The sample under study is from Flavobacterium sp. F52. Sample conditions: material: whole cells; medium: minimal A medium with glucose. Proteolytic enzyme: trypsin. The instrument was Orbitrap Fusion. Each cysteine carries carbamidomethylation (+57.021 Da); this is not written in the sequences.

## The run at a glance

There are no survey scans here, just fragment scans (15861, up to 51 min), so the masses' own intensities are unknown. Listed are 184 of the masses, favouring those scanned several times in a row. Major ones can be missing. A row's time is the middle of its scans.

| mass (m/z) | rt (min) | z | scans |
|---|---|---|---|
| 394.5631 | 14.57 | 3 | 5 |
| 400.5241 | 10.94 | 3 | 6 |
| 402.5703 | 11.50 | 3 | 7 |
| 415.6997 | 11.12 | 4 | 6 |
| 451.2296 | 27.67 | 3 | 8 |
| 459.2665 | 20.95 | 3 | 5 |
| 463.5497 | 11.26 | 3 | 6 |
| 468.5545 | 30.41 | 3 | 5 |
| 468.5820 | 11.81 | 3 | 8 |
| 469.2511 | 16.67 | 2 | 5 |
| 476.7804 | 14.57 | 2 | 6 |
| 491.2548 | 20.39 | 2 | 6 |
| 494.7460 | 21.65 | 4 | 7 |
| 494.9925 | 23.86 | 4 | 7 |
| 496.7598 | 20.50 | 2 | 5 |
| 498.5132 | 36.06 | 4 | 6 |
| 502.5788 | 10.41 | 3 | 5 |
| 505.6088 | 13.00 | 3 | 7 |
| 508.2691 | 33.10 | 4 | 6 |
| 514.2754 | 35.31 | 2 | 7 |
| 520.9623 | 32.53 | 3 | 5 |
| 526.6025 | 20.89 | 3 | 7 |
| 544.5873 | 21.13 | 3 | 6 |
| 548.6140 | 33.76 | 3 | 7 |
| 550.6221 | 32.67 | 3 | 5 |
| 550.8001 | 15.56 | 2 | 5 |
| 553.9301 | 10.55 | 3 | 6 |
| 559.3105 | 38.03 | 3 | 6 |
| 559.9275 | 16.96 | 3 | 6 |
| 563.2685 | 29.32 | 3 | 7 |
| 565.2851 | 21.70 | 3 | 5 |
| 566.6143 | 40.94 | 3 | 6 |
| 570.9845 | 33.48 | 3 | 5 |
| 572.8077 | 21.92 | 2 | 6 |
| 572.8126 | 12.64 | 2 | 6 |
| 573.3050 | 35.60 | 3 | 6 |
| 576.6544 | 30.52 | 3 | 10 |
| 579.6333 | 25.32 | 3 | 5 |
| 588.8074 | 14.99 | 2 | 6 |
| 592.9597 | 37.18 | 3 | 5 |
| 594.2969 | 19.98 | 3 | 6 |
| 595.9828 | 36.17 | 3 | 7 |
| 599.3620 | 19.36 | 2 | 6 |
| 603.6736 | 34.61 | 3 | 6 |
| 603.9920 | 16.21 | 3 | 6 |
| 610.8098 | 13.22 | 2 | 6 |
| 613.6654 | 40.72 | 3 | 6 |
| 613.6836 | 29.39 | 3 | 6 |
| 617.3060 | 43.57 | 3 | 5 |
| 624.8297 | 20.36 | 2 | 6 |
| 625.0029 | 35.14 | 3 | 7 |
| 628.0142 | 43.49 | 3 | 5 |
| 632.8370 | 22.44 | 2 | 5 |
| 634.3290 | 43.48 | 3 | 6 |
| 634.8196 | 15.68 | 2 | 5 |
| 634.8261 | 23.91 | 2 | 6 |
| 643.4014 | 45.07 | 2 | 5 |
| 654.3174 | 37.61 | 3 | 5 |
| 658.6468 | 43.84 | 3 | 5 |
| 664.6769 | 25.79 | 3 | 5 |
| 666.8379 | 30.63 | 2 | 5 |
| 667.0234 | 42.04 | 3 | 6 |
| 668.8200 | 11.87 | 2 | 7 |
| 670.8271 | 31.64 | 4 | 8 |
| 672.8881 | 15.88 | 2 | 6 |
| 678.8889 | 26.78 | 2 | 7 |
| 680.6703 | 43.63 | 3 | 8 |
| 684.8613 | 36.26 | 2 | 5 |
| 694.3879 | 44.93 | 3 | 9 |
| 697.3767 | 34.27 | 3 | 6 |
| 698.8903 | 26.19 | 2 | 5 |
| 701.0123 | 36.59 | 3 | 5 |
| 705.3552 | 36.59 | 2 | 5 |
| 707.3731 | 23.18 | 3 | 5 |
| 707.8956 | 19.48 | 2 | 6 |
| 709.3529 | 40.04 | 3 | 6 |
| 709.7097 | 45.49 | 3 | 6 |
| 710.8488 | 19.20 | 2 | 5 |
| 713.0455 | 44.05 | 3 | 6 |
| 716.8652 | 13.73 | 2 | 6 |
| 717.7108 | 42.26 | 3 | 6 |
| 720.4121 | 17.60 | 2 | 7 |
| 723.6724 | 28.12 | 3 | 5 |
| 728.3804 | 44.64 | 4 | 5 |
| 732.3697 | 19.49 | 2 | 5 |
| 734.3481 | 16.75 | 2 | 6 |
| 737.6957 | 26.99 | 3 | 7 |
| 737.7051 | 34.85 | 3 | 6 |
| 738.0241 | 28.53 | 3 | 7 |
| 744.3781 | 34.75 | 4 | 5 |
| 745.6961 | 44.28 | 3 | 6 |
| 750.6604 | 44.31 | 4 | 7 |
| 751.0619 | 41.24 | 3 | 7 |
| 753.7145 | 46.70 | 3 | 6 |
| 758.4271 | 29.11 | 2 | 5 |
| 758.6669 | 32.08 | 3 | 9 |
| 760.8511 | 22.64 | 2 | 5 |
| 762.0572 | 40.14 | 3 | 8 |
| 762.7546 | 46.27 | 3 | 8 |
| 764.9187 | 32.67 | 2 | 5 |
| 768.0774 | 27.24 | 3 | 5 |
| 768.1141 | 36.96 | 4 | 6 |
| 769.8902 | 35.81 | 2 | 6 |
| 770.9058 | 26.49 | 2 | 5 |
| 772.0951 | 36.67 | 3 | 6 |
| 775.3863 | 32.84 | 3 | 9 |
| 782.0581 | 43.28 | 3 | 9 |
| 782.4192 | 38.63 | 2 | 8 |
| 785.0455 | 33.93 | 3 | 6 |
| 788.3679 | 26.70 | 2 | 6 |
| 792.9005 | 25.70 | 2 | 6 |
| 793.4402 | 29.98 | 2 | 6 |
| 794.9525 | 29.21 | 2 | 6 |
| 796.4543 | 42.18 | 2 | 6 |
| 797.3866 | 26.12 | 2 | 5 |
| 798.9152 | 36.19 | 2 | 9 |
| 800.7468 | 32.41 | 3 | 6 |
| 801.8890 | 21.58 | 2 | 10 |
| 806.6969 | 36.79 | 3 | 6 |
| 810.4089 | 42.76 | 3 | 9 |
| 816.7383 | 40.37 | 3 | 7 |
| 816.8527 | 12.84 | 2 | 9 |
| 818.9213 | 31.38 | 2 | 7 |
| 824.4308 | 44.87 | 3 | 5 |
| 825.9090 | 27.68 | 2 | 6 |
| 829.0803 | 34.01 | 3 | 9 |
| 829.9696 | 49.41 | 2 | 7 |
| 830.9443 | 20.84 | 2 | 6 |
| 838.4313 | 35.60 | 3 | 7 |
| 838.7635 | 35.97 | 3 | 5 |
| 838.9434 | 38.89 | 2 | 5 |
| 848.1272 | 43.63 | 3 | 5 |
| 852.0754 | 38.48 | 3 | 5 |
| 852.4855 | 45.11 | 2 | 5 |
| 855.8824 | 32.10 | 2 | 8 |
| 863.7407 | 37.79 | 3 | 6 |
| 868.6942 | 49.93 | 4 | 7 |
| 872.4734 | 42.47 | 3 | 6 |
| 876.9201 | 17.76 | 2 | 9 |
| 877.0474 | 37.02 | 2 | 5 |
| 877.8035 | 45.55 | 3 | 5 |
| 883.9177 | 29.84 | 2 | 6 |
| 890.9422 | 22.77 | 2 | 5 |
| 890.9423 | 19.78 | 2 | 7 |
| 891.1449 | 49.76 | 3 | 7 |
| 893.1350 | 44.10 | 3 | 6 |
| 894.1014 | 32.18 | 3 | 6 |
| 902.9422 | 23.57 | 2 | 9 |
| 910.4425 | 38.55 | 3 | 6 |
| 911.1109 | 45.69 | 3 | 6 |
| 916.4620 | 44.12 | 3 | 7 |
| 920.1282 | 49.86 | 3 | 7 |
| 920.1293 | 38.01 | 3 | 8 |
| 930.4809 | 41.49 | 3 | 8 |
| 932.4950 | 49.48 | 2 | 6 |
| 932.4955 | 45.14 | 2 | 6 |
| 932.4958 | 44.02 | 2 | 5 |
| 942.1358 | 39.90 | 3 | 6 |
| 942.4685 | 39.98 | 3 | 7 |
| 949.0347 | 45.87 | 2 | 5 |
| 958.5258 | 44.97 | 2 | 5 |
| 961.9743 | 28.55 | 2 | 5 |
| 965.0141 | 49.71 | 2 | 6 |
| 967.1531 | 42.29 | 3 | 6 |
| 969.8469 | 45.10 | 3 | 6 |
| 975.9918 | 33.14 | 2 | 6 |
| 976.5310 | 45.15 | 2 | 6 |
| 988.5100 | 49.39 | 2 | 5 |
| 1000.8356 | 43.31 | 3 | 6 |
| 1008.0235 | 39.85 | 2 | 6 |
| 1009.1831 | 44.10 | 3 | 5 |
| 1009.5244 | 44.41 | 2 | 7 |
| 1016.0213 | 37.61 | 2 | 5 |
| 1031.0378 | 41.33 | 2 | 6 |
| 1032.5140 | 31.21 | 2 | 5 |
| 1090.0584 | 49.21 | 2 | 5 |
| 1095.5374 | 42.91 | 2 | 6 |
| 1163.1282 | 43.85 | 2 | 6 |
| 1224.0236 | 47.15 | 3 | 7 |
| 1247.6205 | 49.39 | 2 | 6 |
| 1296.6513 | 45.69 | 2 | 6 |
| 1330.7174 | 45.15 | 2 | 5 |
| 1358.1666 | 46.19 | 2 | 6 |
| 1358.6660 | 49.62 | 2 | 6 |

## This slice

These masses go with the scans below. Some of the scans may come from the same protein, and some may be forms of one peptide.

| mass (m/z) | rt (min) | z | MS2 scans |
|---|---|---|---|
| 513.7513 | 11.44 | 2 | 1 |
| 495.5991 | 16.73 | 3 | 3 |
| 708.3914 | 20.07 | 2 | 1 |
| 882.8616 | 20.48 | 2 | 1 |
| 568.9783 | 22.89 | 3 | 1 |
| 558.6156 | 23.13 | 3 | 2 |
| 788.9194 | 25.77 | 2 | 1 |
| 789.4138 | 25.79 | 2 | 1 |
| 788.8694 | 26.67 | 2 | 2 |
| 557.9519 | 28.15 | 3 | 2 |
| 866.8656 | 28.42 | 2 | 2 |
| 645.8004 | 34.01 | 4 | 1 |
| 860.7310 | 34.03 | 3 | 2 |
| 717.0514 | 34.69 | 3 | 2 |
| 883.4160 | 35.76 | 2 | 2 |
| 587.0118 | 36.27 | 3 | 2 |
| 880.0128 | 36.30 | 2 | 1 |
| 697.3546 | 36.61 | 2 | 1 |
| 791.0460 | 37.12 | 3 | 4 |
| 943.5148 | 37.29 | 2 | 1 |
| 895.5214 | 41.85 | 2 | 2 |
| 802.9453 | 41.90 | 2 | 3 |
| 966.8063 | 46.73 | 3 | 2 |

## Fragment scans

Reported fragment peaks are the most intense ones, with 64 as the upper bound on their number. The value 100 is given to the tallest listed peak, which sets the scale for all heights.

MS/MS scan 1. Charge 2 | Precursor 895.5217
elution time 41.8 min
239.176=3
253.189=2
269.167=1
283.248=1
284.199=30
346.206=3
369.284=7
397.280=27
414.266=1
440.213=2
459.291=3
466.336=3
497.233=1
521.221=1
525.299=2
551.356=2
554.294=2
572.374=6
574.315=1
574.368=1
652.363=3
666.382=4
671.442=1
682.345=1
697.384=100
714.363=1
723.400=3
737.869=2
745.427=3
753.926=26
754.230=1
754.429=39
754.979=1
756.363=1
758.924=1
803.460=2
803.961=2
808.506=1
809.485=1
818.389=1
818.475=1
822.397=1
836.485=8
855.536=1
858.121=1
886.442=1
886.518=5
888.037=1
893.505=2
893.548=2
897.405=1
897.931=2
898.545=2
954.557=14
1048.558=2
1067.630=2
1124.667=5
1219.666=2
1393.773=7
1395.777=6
Sequences that fit:
#1 IAVLPGDGIGPEVILQAK: secure, 99%
From: 3-isopropylmalate dehydrogenase (leuB, A0ABY0LNG3, Flavobacterium anhuiense)
Labelled peaks: b3 284.199, y3 346.206, a4 369.284, b4 397.280, int PGDGI 440.213, y4 459.291, int PGDGIG 497.233, b6 551.356, y5 572.374, b7 666.382, y6 671.442, y14(2+) 697.384, b8 723.400, y15(2+) 753.926, y15(2+) M+1 754.429, y16(2+) 803.460, y16(2+) M+1 803.961, b9-H2O 818.475, b9 836.485, precursor-H2O(2+) 886.518, b10 893.505, y9 954.557, y10 1067.630, y11 1124.667, y14 1393.773

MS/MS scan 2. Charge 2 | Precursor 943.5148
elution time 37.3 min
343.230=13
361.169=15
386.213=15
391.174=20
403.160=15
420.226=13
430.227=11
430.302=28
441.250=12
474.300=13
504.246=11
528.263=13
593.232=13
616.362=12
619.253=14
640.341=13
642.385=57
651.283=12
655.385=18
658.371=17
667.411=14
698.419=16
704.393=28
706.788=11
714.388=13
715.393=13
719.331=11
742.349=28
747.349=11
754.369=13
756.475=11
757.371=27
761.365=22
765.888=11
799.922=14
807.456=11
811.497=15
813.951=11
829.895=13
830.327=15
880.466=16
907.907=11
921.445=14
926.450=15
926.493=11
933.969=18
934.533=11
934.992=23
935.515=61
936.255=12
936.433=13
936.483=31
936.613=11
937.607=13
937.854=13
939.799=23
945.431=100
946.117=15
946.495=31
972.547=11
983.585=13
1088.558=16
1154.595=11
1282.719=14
Sequences that fit:
#1 RLDTVLIDEQSADGLLK: probable, 90%
From: Nucleoid-associated protein NU08_4001 (NU08_4001, A0A444VUE4, Flavobacterium anhuiense)
Labelled peaks: y4 430.302, y6 616.362, b6 698.419, b14(2+) 757.371, b7 811.497, precursor-NH3(2+) 934.992

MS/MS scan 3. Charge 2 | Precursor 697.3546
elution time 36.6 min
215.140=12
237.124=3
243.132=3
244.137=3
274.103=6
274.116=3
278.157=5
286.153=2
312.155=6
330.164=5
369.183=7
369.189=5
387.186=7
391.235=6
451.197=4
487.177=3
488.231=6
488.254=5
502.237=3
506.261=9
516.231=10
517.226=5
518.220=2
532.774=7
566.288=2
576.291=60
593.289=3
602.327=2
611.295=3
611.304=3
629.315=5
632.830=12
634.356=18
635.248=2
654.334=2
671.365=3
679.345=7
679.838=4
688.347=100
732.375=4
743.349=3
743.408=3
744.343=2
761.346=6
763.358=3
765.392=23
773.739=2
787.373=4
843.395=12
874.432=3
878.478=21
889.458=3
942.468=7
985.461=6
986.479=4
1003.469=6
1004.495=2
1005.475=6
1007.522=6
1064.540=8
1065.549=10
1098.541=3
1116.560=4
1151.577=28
Sequences that fit:
#1 EISGELMKDLMK: secure, 99%
Labelled peaks: a2 215.140, b2 243.132, int SGE 274.103, b3-H2O 312.155, b3 330.164, b4 387.186, y3 391.235, a5 488.231, y4-H2O 488.254, b9(2+) 502.237, y4 506.261, b5 516.231, y9(2+) 532.774, y10(2+) 576.291, b6-H2O 611.304, b6 629.315, y11(2+) 632.830, y5 634.356, precursor-H2O(2+) 688.347, y6 765.392, y7 878.478, b9-H2O 985.461, b9 1003.469, y8 1007.522, y9 1064.540, y9 M+1 1065.549, b10-H2O 1098.541, b10 1116.560, y10 1151.577
Apparently also in the isolation window: TYWVGGYDYIR (2+, m/z 696.83): b3 451.197, y4 566.288, y7 843.395, y8 942.468

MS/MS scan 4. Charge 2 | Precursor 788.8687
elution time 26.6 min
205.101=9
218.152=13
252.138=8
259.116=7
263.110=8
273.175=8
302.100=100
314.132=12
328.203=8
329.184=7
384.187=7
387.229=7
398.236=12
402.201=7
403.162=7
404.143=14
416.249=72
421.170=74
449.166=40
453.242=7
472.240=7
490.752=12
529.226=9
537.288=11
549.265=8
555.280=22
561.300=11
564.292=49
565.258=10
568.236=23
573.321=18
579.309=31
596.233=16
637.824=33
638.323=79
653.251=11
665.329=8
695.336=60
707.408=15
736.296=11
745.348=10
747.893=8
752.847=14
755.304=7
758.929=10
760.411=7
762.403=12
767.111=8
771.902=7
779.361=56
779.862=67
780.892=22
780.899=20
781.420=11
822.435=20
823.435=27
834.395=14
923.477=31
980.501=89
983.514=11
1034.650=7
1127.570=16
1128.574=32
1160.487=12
Sequences that fit:
#1 ADDFFGTDKFPTSK with an M+1 precursor: probable, 90%
From: Lipid-binding protein (NU08_0196, A0A444W4E3, Flavobacterium anhuiense)
Labelled peaks: b3 302.100, a4 421.170, b4 449.166, y8-H2O(2+) 453.242, y9(2+) 490.752, y10-H2O(2+) 555.280, y5-H2O 561.300, y10(2+) 564.292, a5 568.236, y5 579.309, b5 596.233, y11(2+) 637.824, y11(2+) M+1 638.323, b6 653.251, y12(2+) 695.336, y6 707.408, b7-H2O 736.296, y13(2+) 752.847, precursor-H2O(2+) 779.361, precursor-NH3(2+) 779.862, y7 822.435, y7 M+1 823.435, y8 923.477, y9 980.501, y10 1127.570, y10 M+1 1128.574

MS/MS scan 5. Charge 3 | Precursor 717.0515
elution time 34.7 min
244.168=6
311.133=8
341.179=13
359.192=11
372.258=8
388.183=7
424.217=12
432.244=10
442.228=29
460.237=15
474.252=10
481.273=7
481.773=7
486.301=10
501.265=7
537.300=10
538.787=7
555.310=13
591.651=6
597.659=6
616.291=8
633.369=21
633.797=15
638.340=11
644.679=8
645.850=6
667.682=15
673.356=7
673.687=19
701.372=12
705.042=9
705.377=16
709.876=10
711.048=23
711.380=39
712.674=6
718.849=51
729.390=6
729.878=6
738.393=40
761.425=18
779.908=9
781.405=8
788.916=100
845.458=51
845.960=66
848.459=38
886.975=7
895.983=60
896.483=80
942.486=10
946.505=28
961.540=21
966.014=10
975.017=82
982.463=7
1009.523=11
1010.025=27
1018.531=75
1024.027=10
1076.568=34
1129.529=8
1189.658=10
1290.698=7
Sequences that fit:
#1 LSGTTLTGQTIDLSQFNKPK: secure, 99%
Labelled peaks: b4-H2O 341.179, b4 359.192, y3 372.258, int TGQT 388.183, a5 432.244, b5-H2O 442.228, b5 460.237, y8(2+) 481.273, y8(2+) M+1 481.773, y4 486.301, y9(2+) 538.787, b6-H2O 555.310, y5 633.369, y11(2+) 645.850, y12-NH3(2+) 701.372, y12(2+) 709.876, precursor-H2O(3+) 711.048, precursor-NH3(3+) 711.380, y13-H2O(2+) 729.390, y13-NH3(2+) 729.878, y13(2+) 738.393, y6 761.425, y14-H2O(2+) 779.908, y14(2+) 788.916, y15(2+) 845.458, y15(2+) M+1 845.960, y7 848.459, y16-H2O(2+) 886.975, y16(2+) 895.983, y16(2+) M+1 896.483, b10-H2O 942.486, y17(2+) 946.505, y8 961.540, y18-H2O(2+) 966.014, y18(2+) 975.017, y19-H2O(2+) 1009.523, y19-NH3(2+) 1010.025, y19(2+) 1018.531, y9 1076.568, y10 1189.658, y11 1290.698

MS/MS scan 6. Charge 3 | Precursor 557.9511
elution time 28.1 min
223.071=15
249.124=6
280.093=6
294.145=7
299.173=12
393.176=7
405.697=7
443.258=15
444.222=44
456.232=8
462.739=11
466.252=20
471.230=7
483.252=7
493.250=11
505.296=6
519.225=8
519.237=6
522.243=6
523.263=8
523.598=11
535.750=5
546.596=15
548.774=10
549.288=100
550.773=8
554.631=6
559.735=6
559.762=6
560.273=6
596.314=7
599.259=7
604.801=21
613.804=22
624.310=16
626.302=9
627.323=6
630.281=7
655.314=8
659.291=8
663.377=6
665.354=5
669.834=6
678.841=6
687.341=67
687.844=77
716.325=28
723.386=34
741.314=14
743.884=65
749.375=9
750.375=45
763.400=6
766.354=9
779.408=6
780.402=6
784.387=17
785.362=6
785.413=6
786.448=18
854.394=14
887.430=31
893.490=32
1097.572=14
Sequences that fit:
#1 NALFEPIHGSYPQAK: secure, 99%
From: 3-isopropylmalate dehydrogenase (leuB, A0ABY0LNG3, Flavobacterium anhuiense)
Labelled peaks: b3 299.173, y4 443.258, y8(2+) 444.222, y10(2+) 549.288, y11-H2O(2+) 604.801, y11(2+) 613.804, b6-NH3 655.314, y12-NH3(2+) 678.841, y12(2+) 687.341, y12(2+) M+1 687.844, y13(2+) 743.884, y7 750.375, y14(2+) 779.408, b7 785.413, y8 887.430, y10 1097.572

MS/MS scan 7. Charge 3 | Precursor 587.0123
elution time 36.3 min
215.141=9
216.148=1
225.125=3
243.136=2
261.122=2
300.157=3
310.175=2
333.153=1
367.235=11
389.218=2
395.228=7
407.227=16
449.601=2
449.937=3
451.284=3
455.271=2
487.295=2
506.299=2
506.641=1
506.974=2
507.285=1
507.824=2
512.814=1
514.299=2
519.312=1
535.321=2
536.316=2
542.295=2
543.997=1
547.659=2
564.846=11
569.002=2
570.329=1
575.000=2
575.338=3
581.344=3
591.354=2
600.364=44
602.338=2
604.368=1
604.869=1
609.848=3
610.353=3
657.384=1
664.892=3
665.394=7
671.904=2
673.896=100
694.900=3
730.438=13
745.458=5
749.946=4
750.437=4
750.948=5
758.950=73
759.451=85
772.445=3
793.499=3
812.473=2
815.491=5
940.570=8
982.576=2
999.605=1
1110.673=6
Sequences that fit:
#1 ELGLFANIRPIKPYK: secure, 99%
From: 3-isopropylmalate dehydrogenase (leuB, A0ABY0LNG3, Flavobacterium anhuiense)
Labelled peaks: b2-H2O 225.125, int PY 261.122, b3 300.157, y2 310.175, int FAN 333.153, y3-H2O 389.218, b4-H2O 395.228, y3 407.227, y7(2+) 451.284, int ANIR 455.271, y12(3+) 487.295, y13(3+) 506.299, y8(2+) 507.824, y4 535.321, b5-H2O 542.295, y14(3+) 543.997, y9(2+) 564.846, y10(2+) 600.364, y11(2+) 673.896, y12(2+) 730.438, y6 745.458, y13-NH3(2+) 750.437, y13(2+) 758.950, y13(2+) M+1 759.451, y14(2+) 815.491

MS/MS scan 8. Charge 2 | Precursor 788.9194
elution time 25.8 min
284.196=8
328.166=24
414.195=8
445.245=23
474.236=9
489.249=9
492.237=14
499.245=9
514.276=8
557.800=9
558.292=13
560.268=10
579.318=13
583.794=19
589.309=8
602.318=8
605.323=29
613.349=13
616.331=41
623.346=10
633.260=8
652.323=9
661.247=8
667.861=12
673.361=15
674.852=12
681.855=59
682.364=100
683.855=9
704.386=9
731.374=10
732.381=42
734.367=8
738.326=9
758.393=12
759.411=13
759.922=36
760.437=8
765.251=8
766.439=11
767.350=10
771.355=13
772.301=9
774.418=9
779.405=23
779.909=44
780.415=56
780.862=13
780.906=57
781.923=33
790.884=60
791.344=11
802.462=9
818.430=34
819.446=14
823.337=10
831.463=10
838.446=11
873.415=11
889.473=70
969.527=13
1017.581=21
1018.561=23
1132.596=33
Sequences that fit:
#1 LTMVDKANVLETSR: secure, 99%
From: 3-isopropylmalate dehydrogenase (leuB, A0ABY0LNG3, Flavobacterium anhuiense)
Labelled peaks: b3-H2O 328.166, b4 445.245, y4-H2O 474.236, y4 492.237, y10-H2O(2+) 557.800, y10-NH3(2+) 558.292, b5 560.268, y5 605.323, y11(2+) 616.331, y12(2+) 681.855, y6 704.386, y13(2+) 732.381, b7 759.411, precursor-H2O(2+) 779.909, precursor-NH3(2+) 780.415, y7 818.430, y8 889.473, y9 1017.581, y10 1132.596

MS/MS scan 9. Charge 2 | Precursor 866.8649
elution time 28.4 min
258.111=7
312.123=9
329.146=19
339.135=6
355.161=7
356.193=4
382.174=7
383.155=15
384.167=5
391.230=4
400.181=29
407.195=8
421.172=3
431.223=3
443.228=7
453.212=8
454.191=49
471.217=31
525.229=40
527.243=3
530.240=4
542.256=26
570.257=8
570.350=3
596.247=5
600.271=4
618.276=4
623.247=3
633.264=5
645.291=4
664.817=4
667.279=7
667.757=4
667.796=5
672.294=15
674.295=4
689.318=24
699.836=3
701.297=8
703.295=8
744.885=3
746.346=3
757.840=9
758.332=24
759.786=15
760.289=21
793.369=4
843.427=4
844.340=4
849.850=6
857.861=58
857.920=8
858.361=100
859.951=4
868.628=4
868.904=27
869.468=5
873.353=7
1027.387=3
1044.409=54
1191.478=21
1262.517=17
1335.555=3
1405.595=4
Sequences that fit:
#1 QEAAAAFGNDGMYMEK: secure, 99%
From: Biotin carboxylase (NU08_1642, A0A444W0N0, Flavobacterium anhuiense)
Labelled peaks: b2 258.111, b3-NH3 312.123, b3 329.146, b4-H2O 382.174, b4-NH3 383.155, b4 400.181, y3 407.195, b5-H2O 453.212, b5-NH3 454.191, b5 471.217, b6-NH3 525.229, b6 542.256, y4 570.257, y10(2+) 596.247, y11-NH3(2+) 623.247, y12(2+) 667.279, b7-NH3 672.294, b7 689.318, y5 701.297, b8 746.346, precursor-H2O(2+) 857.861, precursor-NH3(2+) 858.361, y7 873.353, y9-NH3 1027.387, y9 1044.409, y10 1191.478, y11 1262.517

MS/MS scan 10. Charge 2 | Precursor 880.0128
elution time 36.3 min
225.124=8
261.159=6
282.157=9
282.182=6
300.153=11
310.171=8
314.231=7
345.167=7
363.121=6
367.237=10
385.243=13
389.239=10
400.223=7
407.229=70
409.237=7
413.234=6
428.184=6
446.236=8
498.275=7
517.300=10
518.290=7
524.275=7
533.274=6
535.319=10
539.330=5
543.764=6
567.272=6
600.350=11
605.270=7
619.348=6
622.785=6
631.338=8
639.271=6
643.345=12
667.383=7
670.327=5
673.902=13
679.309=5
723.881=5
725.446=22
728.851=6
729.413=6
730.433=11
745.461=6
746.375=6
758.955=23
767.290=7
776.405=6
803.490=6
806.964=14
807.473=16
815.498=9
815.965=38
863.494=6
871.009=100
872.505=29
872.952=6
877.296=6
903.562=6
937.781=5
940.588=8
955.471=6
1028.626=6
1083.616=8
The same neutral mass as scan 7, at another charge and at about the same time. The peaks in common include scan 7's y2, y3, y4, y6, y11(2+), y12(2+), y13(2+) and y14(2+).
Sequences that fit:
#1 ELGLFANIRPIKPYK: secure, 99%
From: 3-isopropylmalate dehydrogenase (leuB, A0ABY0LNG3, Flavobacterium anhuiense)
Labelled peaks: b2-H2O 225.124, int LF 261.159, b3 300.153, y2 310.171, a4 385.243, y3 407.229, b4 413.234, y4-NH3 518.290, y4 535.319, b6 631.338, y11(2+) 673.902, b13(2+) 725.446, y12(2+) 730.433, y6 745.461, y13(2+) 758.955, b14(2+) 806.964, y14(2+) 815.498, precursor-H2O(2+) 871.009

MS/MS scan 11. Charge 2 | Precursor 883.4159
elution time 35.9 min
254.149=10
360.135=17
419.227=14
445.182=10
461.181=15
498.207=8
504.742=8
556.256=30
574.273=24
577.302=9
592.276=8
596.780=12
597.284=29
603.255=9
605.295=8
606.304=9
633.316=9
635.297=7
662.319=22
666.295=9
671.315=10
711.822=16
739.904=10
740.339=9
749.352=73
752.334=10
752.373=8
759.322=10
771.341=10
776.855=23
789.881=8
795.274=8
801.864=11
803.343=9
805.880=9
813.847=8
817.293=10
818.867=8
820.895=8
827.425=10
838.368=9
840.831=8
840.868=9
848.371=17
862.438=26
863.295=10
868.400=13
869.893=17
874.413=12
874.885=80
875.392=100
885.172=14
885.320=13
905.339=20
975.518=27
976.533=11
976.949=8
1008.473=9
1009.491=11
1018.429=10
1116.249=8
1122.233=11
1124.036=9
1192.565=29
Sequences that fit:
#1 LTEETPSPFMTDELR: probable, 90%
From: Biotin carboxylase (NU08_1642, A0A444W0N0, Flavobacterium anhuiense)
Labelled peaks: y8(2+) 504.742, b5-H2O 556.256, b5 574.273, y10(2+) 596.780, y5 633.316, b6 671.315, y12(2+) 711.822, b7-H2O 740.339, precursor-H2O(2+) 874.413, precursor-NH3(2+) 874.885, precursor-NH3(2+) M+1 875.392, y8 1008.473, y10 1192.565

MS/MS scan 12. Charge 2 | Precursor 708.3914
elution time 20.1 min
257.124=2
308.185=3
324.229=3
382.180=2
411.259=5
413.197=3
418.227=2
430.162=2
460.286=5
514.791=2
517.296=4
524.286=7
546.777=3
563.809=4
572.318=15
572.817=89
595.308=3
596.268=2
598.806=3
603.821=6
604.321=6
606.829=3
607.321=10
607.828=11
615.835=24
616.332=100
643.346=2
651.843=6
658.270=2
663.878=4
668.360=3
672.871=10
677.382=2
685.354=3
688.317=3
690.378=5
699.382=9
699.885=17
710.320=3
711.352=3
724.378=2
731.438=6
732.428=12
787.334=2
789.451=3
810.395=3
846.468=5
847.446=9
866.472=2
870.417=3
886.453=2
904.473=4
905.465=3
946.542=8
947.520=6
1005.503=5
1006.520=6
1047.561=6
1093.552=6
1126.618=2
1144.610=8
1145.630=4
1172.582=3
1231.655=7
Sequences that fit:
#1 AISPTVDSIAGQ[Deamidated]KK: outside chance, 25%
Labelled peaks: y10(2+) 524.286, y11-H2O(2+) 563.809, y11(2+) 572.817, y12-H2O(2+) 607.321, y12-NH3(2+) 607.828, y12(2+) 616.332, y13-H2O(2+) 663.878, y13(2+) 672.871, precursor-H2O(2+) 699.382, precursor-NH3(2+) 699.885, y7 732.428, y8 847.446, b9-H2O 866.472, y10 1047.561, y11-H2O 1126.618, y11 1144.610, y12 1231.655

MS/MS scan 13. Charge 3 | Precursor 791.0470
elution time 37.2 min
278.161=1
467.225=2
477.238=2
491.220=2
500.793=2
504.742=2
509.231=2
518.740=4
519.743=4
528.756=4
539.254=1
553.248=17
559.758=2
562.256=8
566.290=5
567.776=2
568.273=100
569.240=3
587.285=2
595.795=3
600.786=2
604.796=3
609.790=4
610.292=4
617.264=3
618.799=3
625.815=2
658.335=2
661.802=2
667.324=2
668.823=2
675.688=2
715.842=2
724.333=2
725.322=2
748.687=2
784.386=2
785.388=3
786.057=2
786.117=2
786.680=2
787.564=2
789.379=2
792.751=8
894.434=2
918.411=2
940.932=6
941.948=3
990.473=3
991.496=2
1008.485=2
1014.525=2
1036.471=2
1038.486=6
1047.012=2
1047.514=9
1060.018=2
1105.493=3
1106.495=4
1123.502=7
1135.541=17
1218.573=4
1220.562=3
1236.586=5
Sequences that fit:
#1 LDTHVYSGYSIPPNYDSMIAK: probable, 90%
From: Biotin carboxylase (NU08_1642, A0A444W0N0, Flavobacterium anhuiense)
Labelled peaks: b4 467.225, b9(2+) 518.740, y9(2+) 519.743, b10-H2O(2+) 553.248, y10-NH3(2+) 559.758, b10(2+) 562.256, b5 566.290, y10(2+) 568.273, b11-H2O(2+) 609.790, b11-H2O(2+) M+1 610.292, b11(2+) 618.799, b12(2+) 667.324, b13(2+) 715.842, b9 1036.471, y9 1038.486, b10-H2O 1105.493, b10-H2O M+1 1106.495, b10 1123.502, y10 1135.541, b11-H2O 1218.573, b11 1236.586

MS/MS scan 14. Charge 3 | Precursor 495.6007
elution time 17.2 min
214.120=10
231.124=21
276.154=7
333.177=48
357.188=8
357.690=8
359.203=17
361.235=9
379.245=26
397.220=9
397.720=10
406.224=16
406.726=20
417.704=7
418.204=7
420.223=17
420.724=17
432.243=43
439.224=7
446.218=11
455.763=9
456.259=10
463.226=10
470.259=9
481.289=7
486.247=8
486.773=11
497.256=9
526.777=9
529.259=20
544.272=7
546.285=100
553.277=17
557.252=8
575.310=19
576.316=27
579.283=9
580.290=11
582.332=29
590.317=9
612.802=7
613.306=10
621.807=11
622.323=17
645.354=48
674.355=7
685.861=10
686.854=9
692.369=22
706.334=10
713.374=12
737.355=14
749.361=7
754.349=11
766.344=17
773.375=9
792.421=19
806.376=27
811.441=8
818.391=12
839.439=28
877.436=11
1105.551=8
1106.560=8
Sequences that fit:
#1 IKHPSEFVNVGEK with an M+1 precursor: probable, 90%
From: 30S ribosomal protein S1 (NU08_2357, A0A444VYS3, Flavobacterium anhuiense)
Labelled peaks: y2 276.154, y3 333.177, b3-H2O 361.235, b3 379.245, b7(2+) 420.223, b7(2+) M+1 420.724, y4 432.243, b9(2+) 526.777, y5-NH3 529.259, y10-H2O(2+) 544.272, y5 546.285, y10(2+) 553.277, b10(2+) 576.316, y11-H2O(2+) 612.802, y11-H2O(2+) M+1 613.306, y11(2+) 621.807, y6 645.354, b6-H2O 674.355, y12(2+) 685.861, b6 692.369, y7 792.421, a7 811.441, b7 839.439, y10 1105.551, y10 M+1 1106.560

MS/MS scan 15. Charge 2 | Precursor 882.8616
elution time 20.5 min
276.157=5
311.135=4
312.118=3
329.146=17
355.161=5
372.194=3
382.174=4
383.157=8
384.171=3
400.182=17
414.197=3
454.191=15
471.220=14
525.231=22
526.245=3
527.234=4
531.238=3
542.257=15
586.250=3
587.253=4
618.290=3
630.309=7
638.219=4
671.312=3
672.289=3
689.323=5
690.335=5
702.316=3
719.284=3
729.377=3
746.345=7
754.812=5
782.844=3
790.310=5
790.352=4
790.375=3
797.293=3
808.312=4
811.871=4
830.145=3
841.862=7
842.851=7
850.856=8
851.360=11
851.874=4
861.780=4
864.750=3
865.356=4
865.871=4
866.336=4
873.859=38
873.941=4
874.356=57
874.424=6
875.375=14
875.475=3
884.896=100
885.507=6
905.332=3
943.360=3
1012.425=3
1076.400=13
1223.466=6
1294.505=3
Against scan 9, the neutral mass is about 31.99 Da heavier. Recurring here: that scan's b3, b4, b5, b6, b7 and b8. Moved by the same mass: scan 9's y7 to 905.332, y9 to 1076.400, y10 to 1223.466, y11 to 1294.505.
Sequences that fit:
#1 QEAAAAFGNDGM[Oxidation]YM[Oxidation]EK: secure, 99%
From: Biotin carboxylase (NU08_1642, A0A444W0N0, Flavobacterium anhuiense)
Labelled peaks: y2 276.157, b3-H2O 311.135, b3-NH3 312.118, b3 329.146, b4-H2O 382.174, b4-NH3 383.157, b4 400.182, b5-NH3 454.191, b5 471.220, b6-NH3 525.231, b6 542.257, y4 586.250, b7-H2O 671.312, b7-NH3 672.289, b7 689.323, b8 746.345, y6 790.310, precursor-H2O(2+) 873.859, precursor-NH3(2+) 874.356, y7 905.332, y9 1076.400, y10 1223.466, y11 1294.505

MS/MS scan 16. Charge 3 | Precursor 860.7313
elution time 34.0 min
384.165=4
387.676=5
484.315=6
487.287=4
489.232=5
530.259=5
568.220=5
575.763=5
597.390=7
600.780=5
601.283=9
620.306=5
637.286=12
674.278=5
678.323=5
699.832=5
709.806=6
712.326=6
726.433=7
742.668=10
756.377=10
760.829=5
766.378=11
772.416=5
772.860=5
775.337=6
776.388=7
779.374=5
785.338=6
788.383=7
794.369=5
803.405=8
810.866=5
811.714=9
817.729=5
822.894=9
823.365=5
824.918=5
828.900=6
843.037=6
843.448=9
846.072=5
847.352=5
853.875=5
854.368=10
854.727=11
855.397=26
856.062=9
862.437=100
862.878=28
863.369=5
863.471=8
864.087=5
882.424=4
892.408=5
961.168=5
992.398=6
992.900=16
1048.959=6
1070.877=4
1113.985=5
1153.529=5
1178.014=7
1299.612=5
Sequences that fit:
#1 LIEKIEEDDDVMNVYHTMKEE: secure, 99%
Labelled peaks: y6(2+) 387.676, b4 484.315, y9(2+) 575.763, b5 597.390, b10(2+) 600.780, y5 637.286, b6 726.433, b13(2+) 772.860, y19(3+) 785.338, y14-H2O(2+) 854.368, precursor-H2O(3+) 854.727, y14(2+) 863.369, y16(2+) 992.398, y17(2+) 1048.959, b11 1299.612

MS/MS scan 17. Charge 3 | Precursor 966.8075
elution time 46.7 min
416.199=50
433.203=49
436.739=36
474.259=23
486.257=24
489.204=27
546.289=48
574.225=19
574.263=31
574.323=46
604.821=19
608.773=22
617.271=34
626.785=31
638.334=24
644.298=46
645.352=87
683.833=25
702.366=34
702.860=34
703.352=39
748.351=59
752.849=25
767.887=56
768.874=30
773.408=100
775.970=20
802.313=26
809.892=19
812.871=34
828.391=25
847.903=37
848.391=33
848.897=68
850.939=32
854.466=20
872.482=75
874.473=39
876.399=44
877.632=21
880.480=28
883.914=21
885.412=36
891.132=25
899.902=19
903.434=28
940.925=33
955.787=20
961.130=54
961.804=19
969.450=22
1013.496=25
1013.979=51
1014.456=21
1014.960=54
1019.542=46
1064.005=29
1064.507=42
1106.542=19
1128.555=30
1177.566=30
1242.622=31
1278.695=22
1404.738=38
Sequences that fit:
#1 GTAWLDTGTFNSLMQAGQFVQVLEER: favoured, 65%
#2 GTAWLDTGTFNSLMQAGQFVQVIEER: outside chance, 25%
From: Glucose-1-phosphate thymidylyltransferase (rmlA1, A0AAC9D298, Flavobacterium anhuiense)
Labelled peaks for the leading candidate: b4 416.199, y3 433.203, y7(2+) 436.739, y4 546.289, y11(2+) 638.334, b6 644.298, y5 645.352, y12(2+) 702.366, y13(2+) 767.887, y6 773.408, y7-H2O 854.466, y7 872.482, b9-H2O 885.412, b9 903.434, precursor-NH3(3+) 961.130, y8 1019.542

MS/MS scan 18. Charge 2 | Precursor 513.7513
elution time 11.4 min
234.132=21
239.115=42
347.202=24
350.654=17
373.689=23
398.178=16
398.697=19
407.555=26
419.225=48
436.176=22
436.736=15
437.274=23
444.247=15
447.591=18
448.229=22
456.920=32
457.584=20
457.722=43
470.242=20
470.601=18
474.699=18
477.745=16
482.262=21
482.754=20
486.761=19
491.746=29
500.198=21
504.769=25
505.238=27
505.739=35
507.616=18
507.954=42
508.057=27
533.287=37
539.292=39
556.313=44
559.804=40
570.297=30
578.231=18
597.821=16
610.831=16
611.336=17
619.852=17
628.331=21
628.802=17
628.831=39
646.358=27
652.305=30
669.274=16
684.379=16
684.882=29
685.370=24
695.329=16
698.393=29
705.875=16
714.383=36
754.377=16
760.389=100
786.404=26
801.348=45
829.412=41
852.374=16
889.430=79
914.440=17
Sequences that fit:
#1 HENLADATR: secure, 99%
From: Putative cysteine ligase BshC (bshC, A0ABY0LYM4, Flavobacterium anhuiense)
Labelled peaks: a2 239.115, y3 347.202, precursor-NH3(2+) 505.238, y6-H2O 628.331, y6 646.358, y7 760.389, b8 852.374, y8 889.430

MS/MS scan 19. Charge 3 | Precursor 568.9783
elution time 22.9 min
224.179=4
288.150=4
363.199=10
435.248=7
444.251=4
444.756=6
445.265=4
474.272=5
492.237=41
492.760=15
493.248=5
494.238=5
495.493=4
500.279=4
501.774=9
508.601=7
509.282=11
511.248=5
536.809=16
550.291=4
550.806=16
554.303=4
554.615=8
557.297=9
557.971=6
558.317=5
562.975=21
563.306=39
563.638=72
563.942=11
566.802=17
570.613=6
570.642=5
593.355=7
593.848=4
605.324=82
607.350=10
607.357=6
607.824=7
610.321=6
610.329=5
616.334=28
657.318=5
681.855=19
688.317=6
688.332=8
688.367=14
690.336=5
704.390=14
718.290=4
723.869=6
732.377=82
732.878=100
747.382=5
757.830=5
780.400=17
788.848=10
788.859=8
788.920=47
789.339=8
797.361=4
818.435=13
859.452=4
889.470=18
Compared with scan 8, the neutral mass is about 128.09 Da heavier. The peaks in common include that scan's y4, y5, y6, y7, y8, y11(2+), y12(2+) and y13(2+). Moved by the same mass: scan 8's b5 to 688.367 (b6 here).
Sequences that fit:
#1 KLTMVDKANVLETSR: secure, 99%
From: 3-isopropylmalate dehydrogenase (leuB, A0ABY0LNG3, Flavobacterium anhuiense)
Labelled peaks: y3 363.199, b8-H2O(2+) 435.248, b8(2+) 444.251, b4 474.272, y4 492.237, b9-NH3(2+) 492.760, y9-H2O(2+) 500.279, y9(2+) 509.282, b10(2+) 550.806, precursor-H2O(3+) 562.975, precursor-NH3(3+) 563.306, precursor-NH3(3+) M+1 563.638, y10(2+) 566.802, y5 605.324, b11(2+) 607.350, y11-NH3(2+) 607.824, y11(2+) 616.334, y12(2+) 681.855, b6 688.367, y6 704.390, y13-NH3(2+) 723.869, y13(2+) 732.377, y13(2+) M+1 732.878, y14-NH3(2+) 780.400, y14(2+) 788.920, y7 818.435, y8 889.470

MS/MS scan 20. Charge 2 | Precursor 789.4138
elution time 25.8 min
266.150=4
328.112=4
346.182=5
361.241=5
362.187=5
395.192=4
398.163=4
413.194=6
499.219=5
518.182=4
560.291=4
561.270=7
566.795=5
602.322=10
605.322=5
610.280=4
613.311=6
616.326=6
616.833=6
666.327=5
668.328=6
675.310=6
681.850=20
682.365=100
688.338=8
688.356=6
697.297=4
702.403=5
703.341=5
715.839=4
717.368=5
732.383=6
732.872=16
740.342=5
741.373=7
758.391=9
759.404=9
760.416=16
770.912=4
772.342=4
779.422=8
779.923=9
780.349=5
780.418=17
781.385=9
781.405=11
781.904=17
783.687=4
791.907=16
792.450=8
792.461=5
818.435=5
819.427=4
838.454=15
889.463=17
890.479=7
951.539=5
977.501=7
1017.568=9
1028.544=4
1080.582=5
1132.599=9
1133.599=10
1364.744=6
Sequences that fit:
#1 LTMVDKANVLETSR with an M+1 precursor: uncertain, 55%
From: 3-isopropylmalate dehydrogenase (leuB, A0ABY0LNG3, Flavobacterium anhuiense), if the peptide is right
Labelled peaks: b3 346.182, y10(2+) 566.795, y5 605.322, y11(2+) 616.326, y11(2+) M+1 616.833, y12(2+) 681.850, b6 688.356, y13(2+) 732.383, b7 759.404, precursor-H2O(2+) 779.923, precursor-NH3(2+) 780.418, y7 818.435, y8 889.463, y9 1017.568, y10 1132.599, y10 M+1 1133.599

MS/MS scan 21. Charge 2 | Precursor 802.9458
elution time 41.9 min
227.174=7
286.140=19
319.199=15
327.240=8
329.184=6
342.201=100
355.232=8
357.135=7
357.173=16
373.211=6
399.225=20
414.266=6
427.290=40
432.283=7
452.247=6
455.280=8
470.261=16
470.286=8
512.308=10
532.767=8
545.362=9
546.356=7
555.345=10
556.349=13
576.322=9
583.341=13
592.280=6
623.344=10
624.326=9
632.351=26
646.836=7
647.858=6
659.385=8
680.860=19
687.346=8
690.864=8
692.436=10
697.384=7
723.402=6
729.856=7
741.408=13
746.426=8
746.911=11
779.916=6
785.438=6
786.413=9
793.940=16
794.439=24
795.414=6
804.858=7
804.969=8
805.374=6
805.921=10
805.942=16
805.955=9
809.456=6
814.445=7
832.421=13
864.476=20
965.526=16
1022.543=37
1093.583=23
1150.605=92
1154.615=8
Sequences that fit:
#1 ILDIGAGTGDFLLTAK: favoured, 65%
#2 LLDIGAGTGDFLLTAK: outside chance, 30%
From: Ubiquinone biosynthesis O-methyltransferase (ubiG_1, A0AAC9GHW6, Flavobacterium anhuiense)
Labelled peaks for the leading candidate: b2 227.174, int DIG 286.140, y3 319.199, b3 342.201, int DIGA 357.173, int LDIG 399.225, y4-H2O 414.266, a4 427.290, y4 432.283, b4 455.280, b5 512.308, y5 545.362, a6 555.345, b6 583.341, y13-H2O(2+) 623.344, y13(2+) 632.351, y14-H2O(2+) 680.860, y6 692.436, b8-H2O 723.402, b8 741.408, precursor-H2O(2+) 793.940, precursor-NH3(2+) 794.439, y8 864.476, y9 965.526, y10 1022.543, y11 1093.583, y12 1150.605

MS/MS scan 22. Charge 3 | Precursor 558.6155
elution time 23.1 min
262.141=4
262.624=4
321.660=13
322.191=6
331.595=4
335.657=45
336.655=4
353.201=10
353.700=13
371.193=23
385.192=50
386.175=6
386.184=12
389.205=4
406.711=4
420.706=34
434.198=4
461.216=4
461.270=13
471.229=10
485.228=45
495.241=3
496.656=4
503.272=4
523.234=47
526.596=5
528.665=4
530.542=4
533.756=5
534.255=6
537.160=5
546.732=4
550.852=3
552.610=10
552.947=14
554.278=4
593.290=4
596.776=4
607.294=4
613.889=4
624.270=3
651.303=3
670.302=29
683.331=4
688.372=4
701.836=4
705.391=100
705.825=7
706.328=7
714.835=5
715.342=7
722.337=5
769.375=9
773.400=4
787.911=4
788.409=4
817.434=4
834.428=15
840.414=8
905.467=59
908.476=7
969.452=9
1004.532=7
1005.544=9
Sequences that fit:
#1 NRDHFVAEPFSQVK: secure, 99%
From: NADH-quinone oxidoreductase subunit F (SAMN02927916_0702, A0ABY0L8Y9, Flavobacterium anhuiense)
Labelled peaks: b5(2+) 335.657, y6(2+) 353.201, b6(2+) 385.192, b3 386.175, b7(2+) 420.706, y4 461.270, b8(2+) 485.228, a4 495.241, b4 523.234, b9(2+) 533.756, b9(2+) M+1 534.255, precursor-H2O(3+) 552.610, precursor-NH3(3+) 552.947, b10(2+) 607.294, b5 670.302, y6-NH3 688.372, y6 705.391, b12-H2O(2+) 705.825, b12-NH3(2+) 706.328, b12(2+) 714.835, b12(2+) M+1 715.342, b6 769.375, y7 834.428, b7 840.414, y8 905.467, b8 969.452, y9 1004.532

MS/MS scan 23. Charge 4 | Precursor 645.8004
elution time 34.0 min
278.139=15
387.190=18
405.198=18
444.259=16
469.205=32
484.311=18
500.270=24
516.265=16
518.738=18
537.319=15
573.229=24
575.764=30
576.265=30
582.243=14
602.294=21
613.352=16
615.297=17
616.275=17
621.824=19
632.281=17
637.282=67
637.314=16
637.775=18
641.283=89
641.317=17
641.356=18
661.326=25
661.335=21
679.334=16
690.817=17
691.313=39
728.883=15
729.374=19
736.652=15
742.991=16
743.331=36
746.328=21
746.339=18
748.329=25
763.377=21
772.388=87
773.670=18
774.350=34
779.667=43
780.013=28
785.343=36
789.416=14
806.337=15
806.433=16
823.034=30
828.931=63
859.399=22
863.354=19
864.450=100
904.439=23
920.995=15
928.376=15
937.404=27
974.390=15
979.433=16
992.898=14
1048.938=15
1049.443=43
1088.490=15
The same neutral mass as scan 16, at another charge and at about the same time. The peaks in common include scan 16's b4, y5, y9(2+), y14(2+), y17(2+) and y19(3+).
Sequences that fit:
#1 LIEKIEEDDDVMNVYHTMKEE: secure, 99%
Labelled peaks: y3-H2O 387.190, y3 405.198, y7(2+) 469.205, b4 484.311, int EKIE 500.270, y8(2+) 518.738, y9(2+) 575.764, y9(2+) M+1 576.265, y10-H2O(2+) 632.281, y5 637.282, y10(2+) 641.283, b11-H2O(2+) 641.317, y11(2+) 690.817, y12(2+) 748.329, y6 774.350, y19(3+) 785.343, y20(3+) 823.034, y14(2+) 863.354, y7 937.404, y17(2+) 1048.938, b18(2+) 1088.490

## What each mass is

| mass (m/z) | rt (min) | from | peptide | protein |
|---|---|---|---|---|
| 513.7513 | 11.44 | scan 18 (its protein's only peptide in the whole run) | HENLADATR | bshC (rests on one peptide) |
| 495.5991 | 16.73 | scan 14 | IKHPSEFVNVGEK with an M+1 precursor | 30S ribosomal protein S1 (A0A444VYS3) |
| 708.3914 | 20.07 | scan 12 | AISPTVDSIAGQ[Deamidated]KK (only a guess) | - |
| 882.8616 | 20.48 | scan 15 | QEAAAAFGNDGM[Oxidation]YM[Oxidation]EK | Biotin carboxylase (A0A444W0N0) |
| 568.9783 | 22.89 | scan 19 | KLTMVDKANVLETSR | leuB |
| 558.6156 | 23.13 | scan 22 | NRDHFVAEPFSQVK | NADH-quinone oxidoreductase subunit F (A0ABY0L8Y9) |
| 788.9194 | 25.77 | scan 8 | LTMVDKANVLETSR | leuB |
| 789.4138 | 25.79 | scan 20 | LTMVDKANVLETSR with an M+1 precursor (uncertain) | leuB, if the peptide is right |
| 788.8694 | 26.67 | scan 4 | ADDFFGTDKFPTSK with an M+1 precursor | Lipid-binding protein (A0A444W4E3) |
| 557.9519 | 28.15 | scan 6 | NALFEPIHGSYPQAK | leuB |
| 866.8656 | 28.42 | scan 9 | QEAAAAFGNDGMYMEK | Biotin carboxylase (A0A444W0N0) |
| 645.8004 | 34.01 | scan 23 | LIEKIEEDDDVMNVYHTMKEE | - |
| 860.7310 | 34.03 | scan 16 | LIEKIEEDDDVMNVYHTMKEE | - |
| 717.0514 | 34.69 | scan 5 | LSGTTLTGQTIDLSQFNKPK | - |
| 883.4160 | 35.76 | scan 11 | LTEETPSPFMTDELR | Biotin carboxylase (A0A444W0N0) |
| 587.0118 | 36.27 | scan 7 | ELGLFANIRPIKPYK | leuB |
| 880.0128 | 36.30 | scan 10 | ELGLFANIRPIKPYK | leuB |
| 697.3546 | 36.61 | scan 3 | EISGELMKDLMK | - |
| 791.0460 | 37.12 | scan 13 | LDTHVYSGYSIPPNYDSMIAK | Biotin carboxylase (A0A444W0N0) |
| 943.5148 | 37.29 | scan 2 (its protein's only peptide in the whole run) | RLDTVLIDEQSADGLLK | Nucleoid-associated protein NU08_4001 (A0A444VUE4) (rests on one peptide) |
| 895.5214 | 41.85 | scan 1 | IAVLPGDGIGPEVILQAK | leuB |
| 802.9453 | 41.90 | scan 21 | ILDIGAGTGDFLLTAK (I or L uncertain) | Ubiquinone biosynthesis O-methyltransferase (A0AAC9GHW6) |
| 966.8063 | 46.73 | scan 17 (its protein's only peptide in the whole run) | GTAWLDTGTFNSLMQAGQFVQVLEER (I or L uncertain) | rmlA1 (rests on one peptide) |

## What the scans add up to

- Scans 1, 6, 7, 8, 10 and 19: 5 peptides of 3-isopropylmalate dehydrogenase (leuB, A0ABY0LNG3, Flavobacterium anhuiense). These scans cover residues 5-22, 99-113, 183-197 and 270-284 of its 372 residues. Scan 20 may belong here too.
- Scans 9, 11, 13 and 15: 3 peptides of Biotin carboxylase (NU08_1642, A0A444W0N0, Flavobacterium anhuiense). These scans cover residues 186-201, 238-252 and 366-386 of its 448 residues.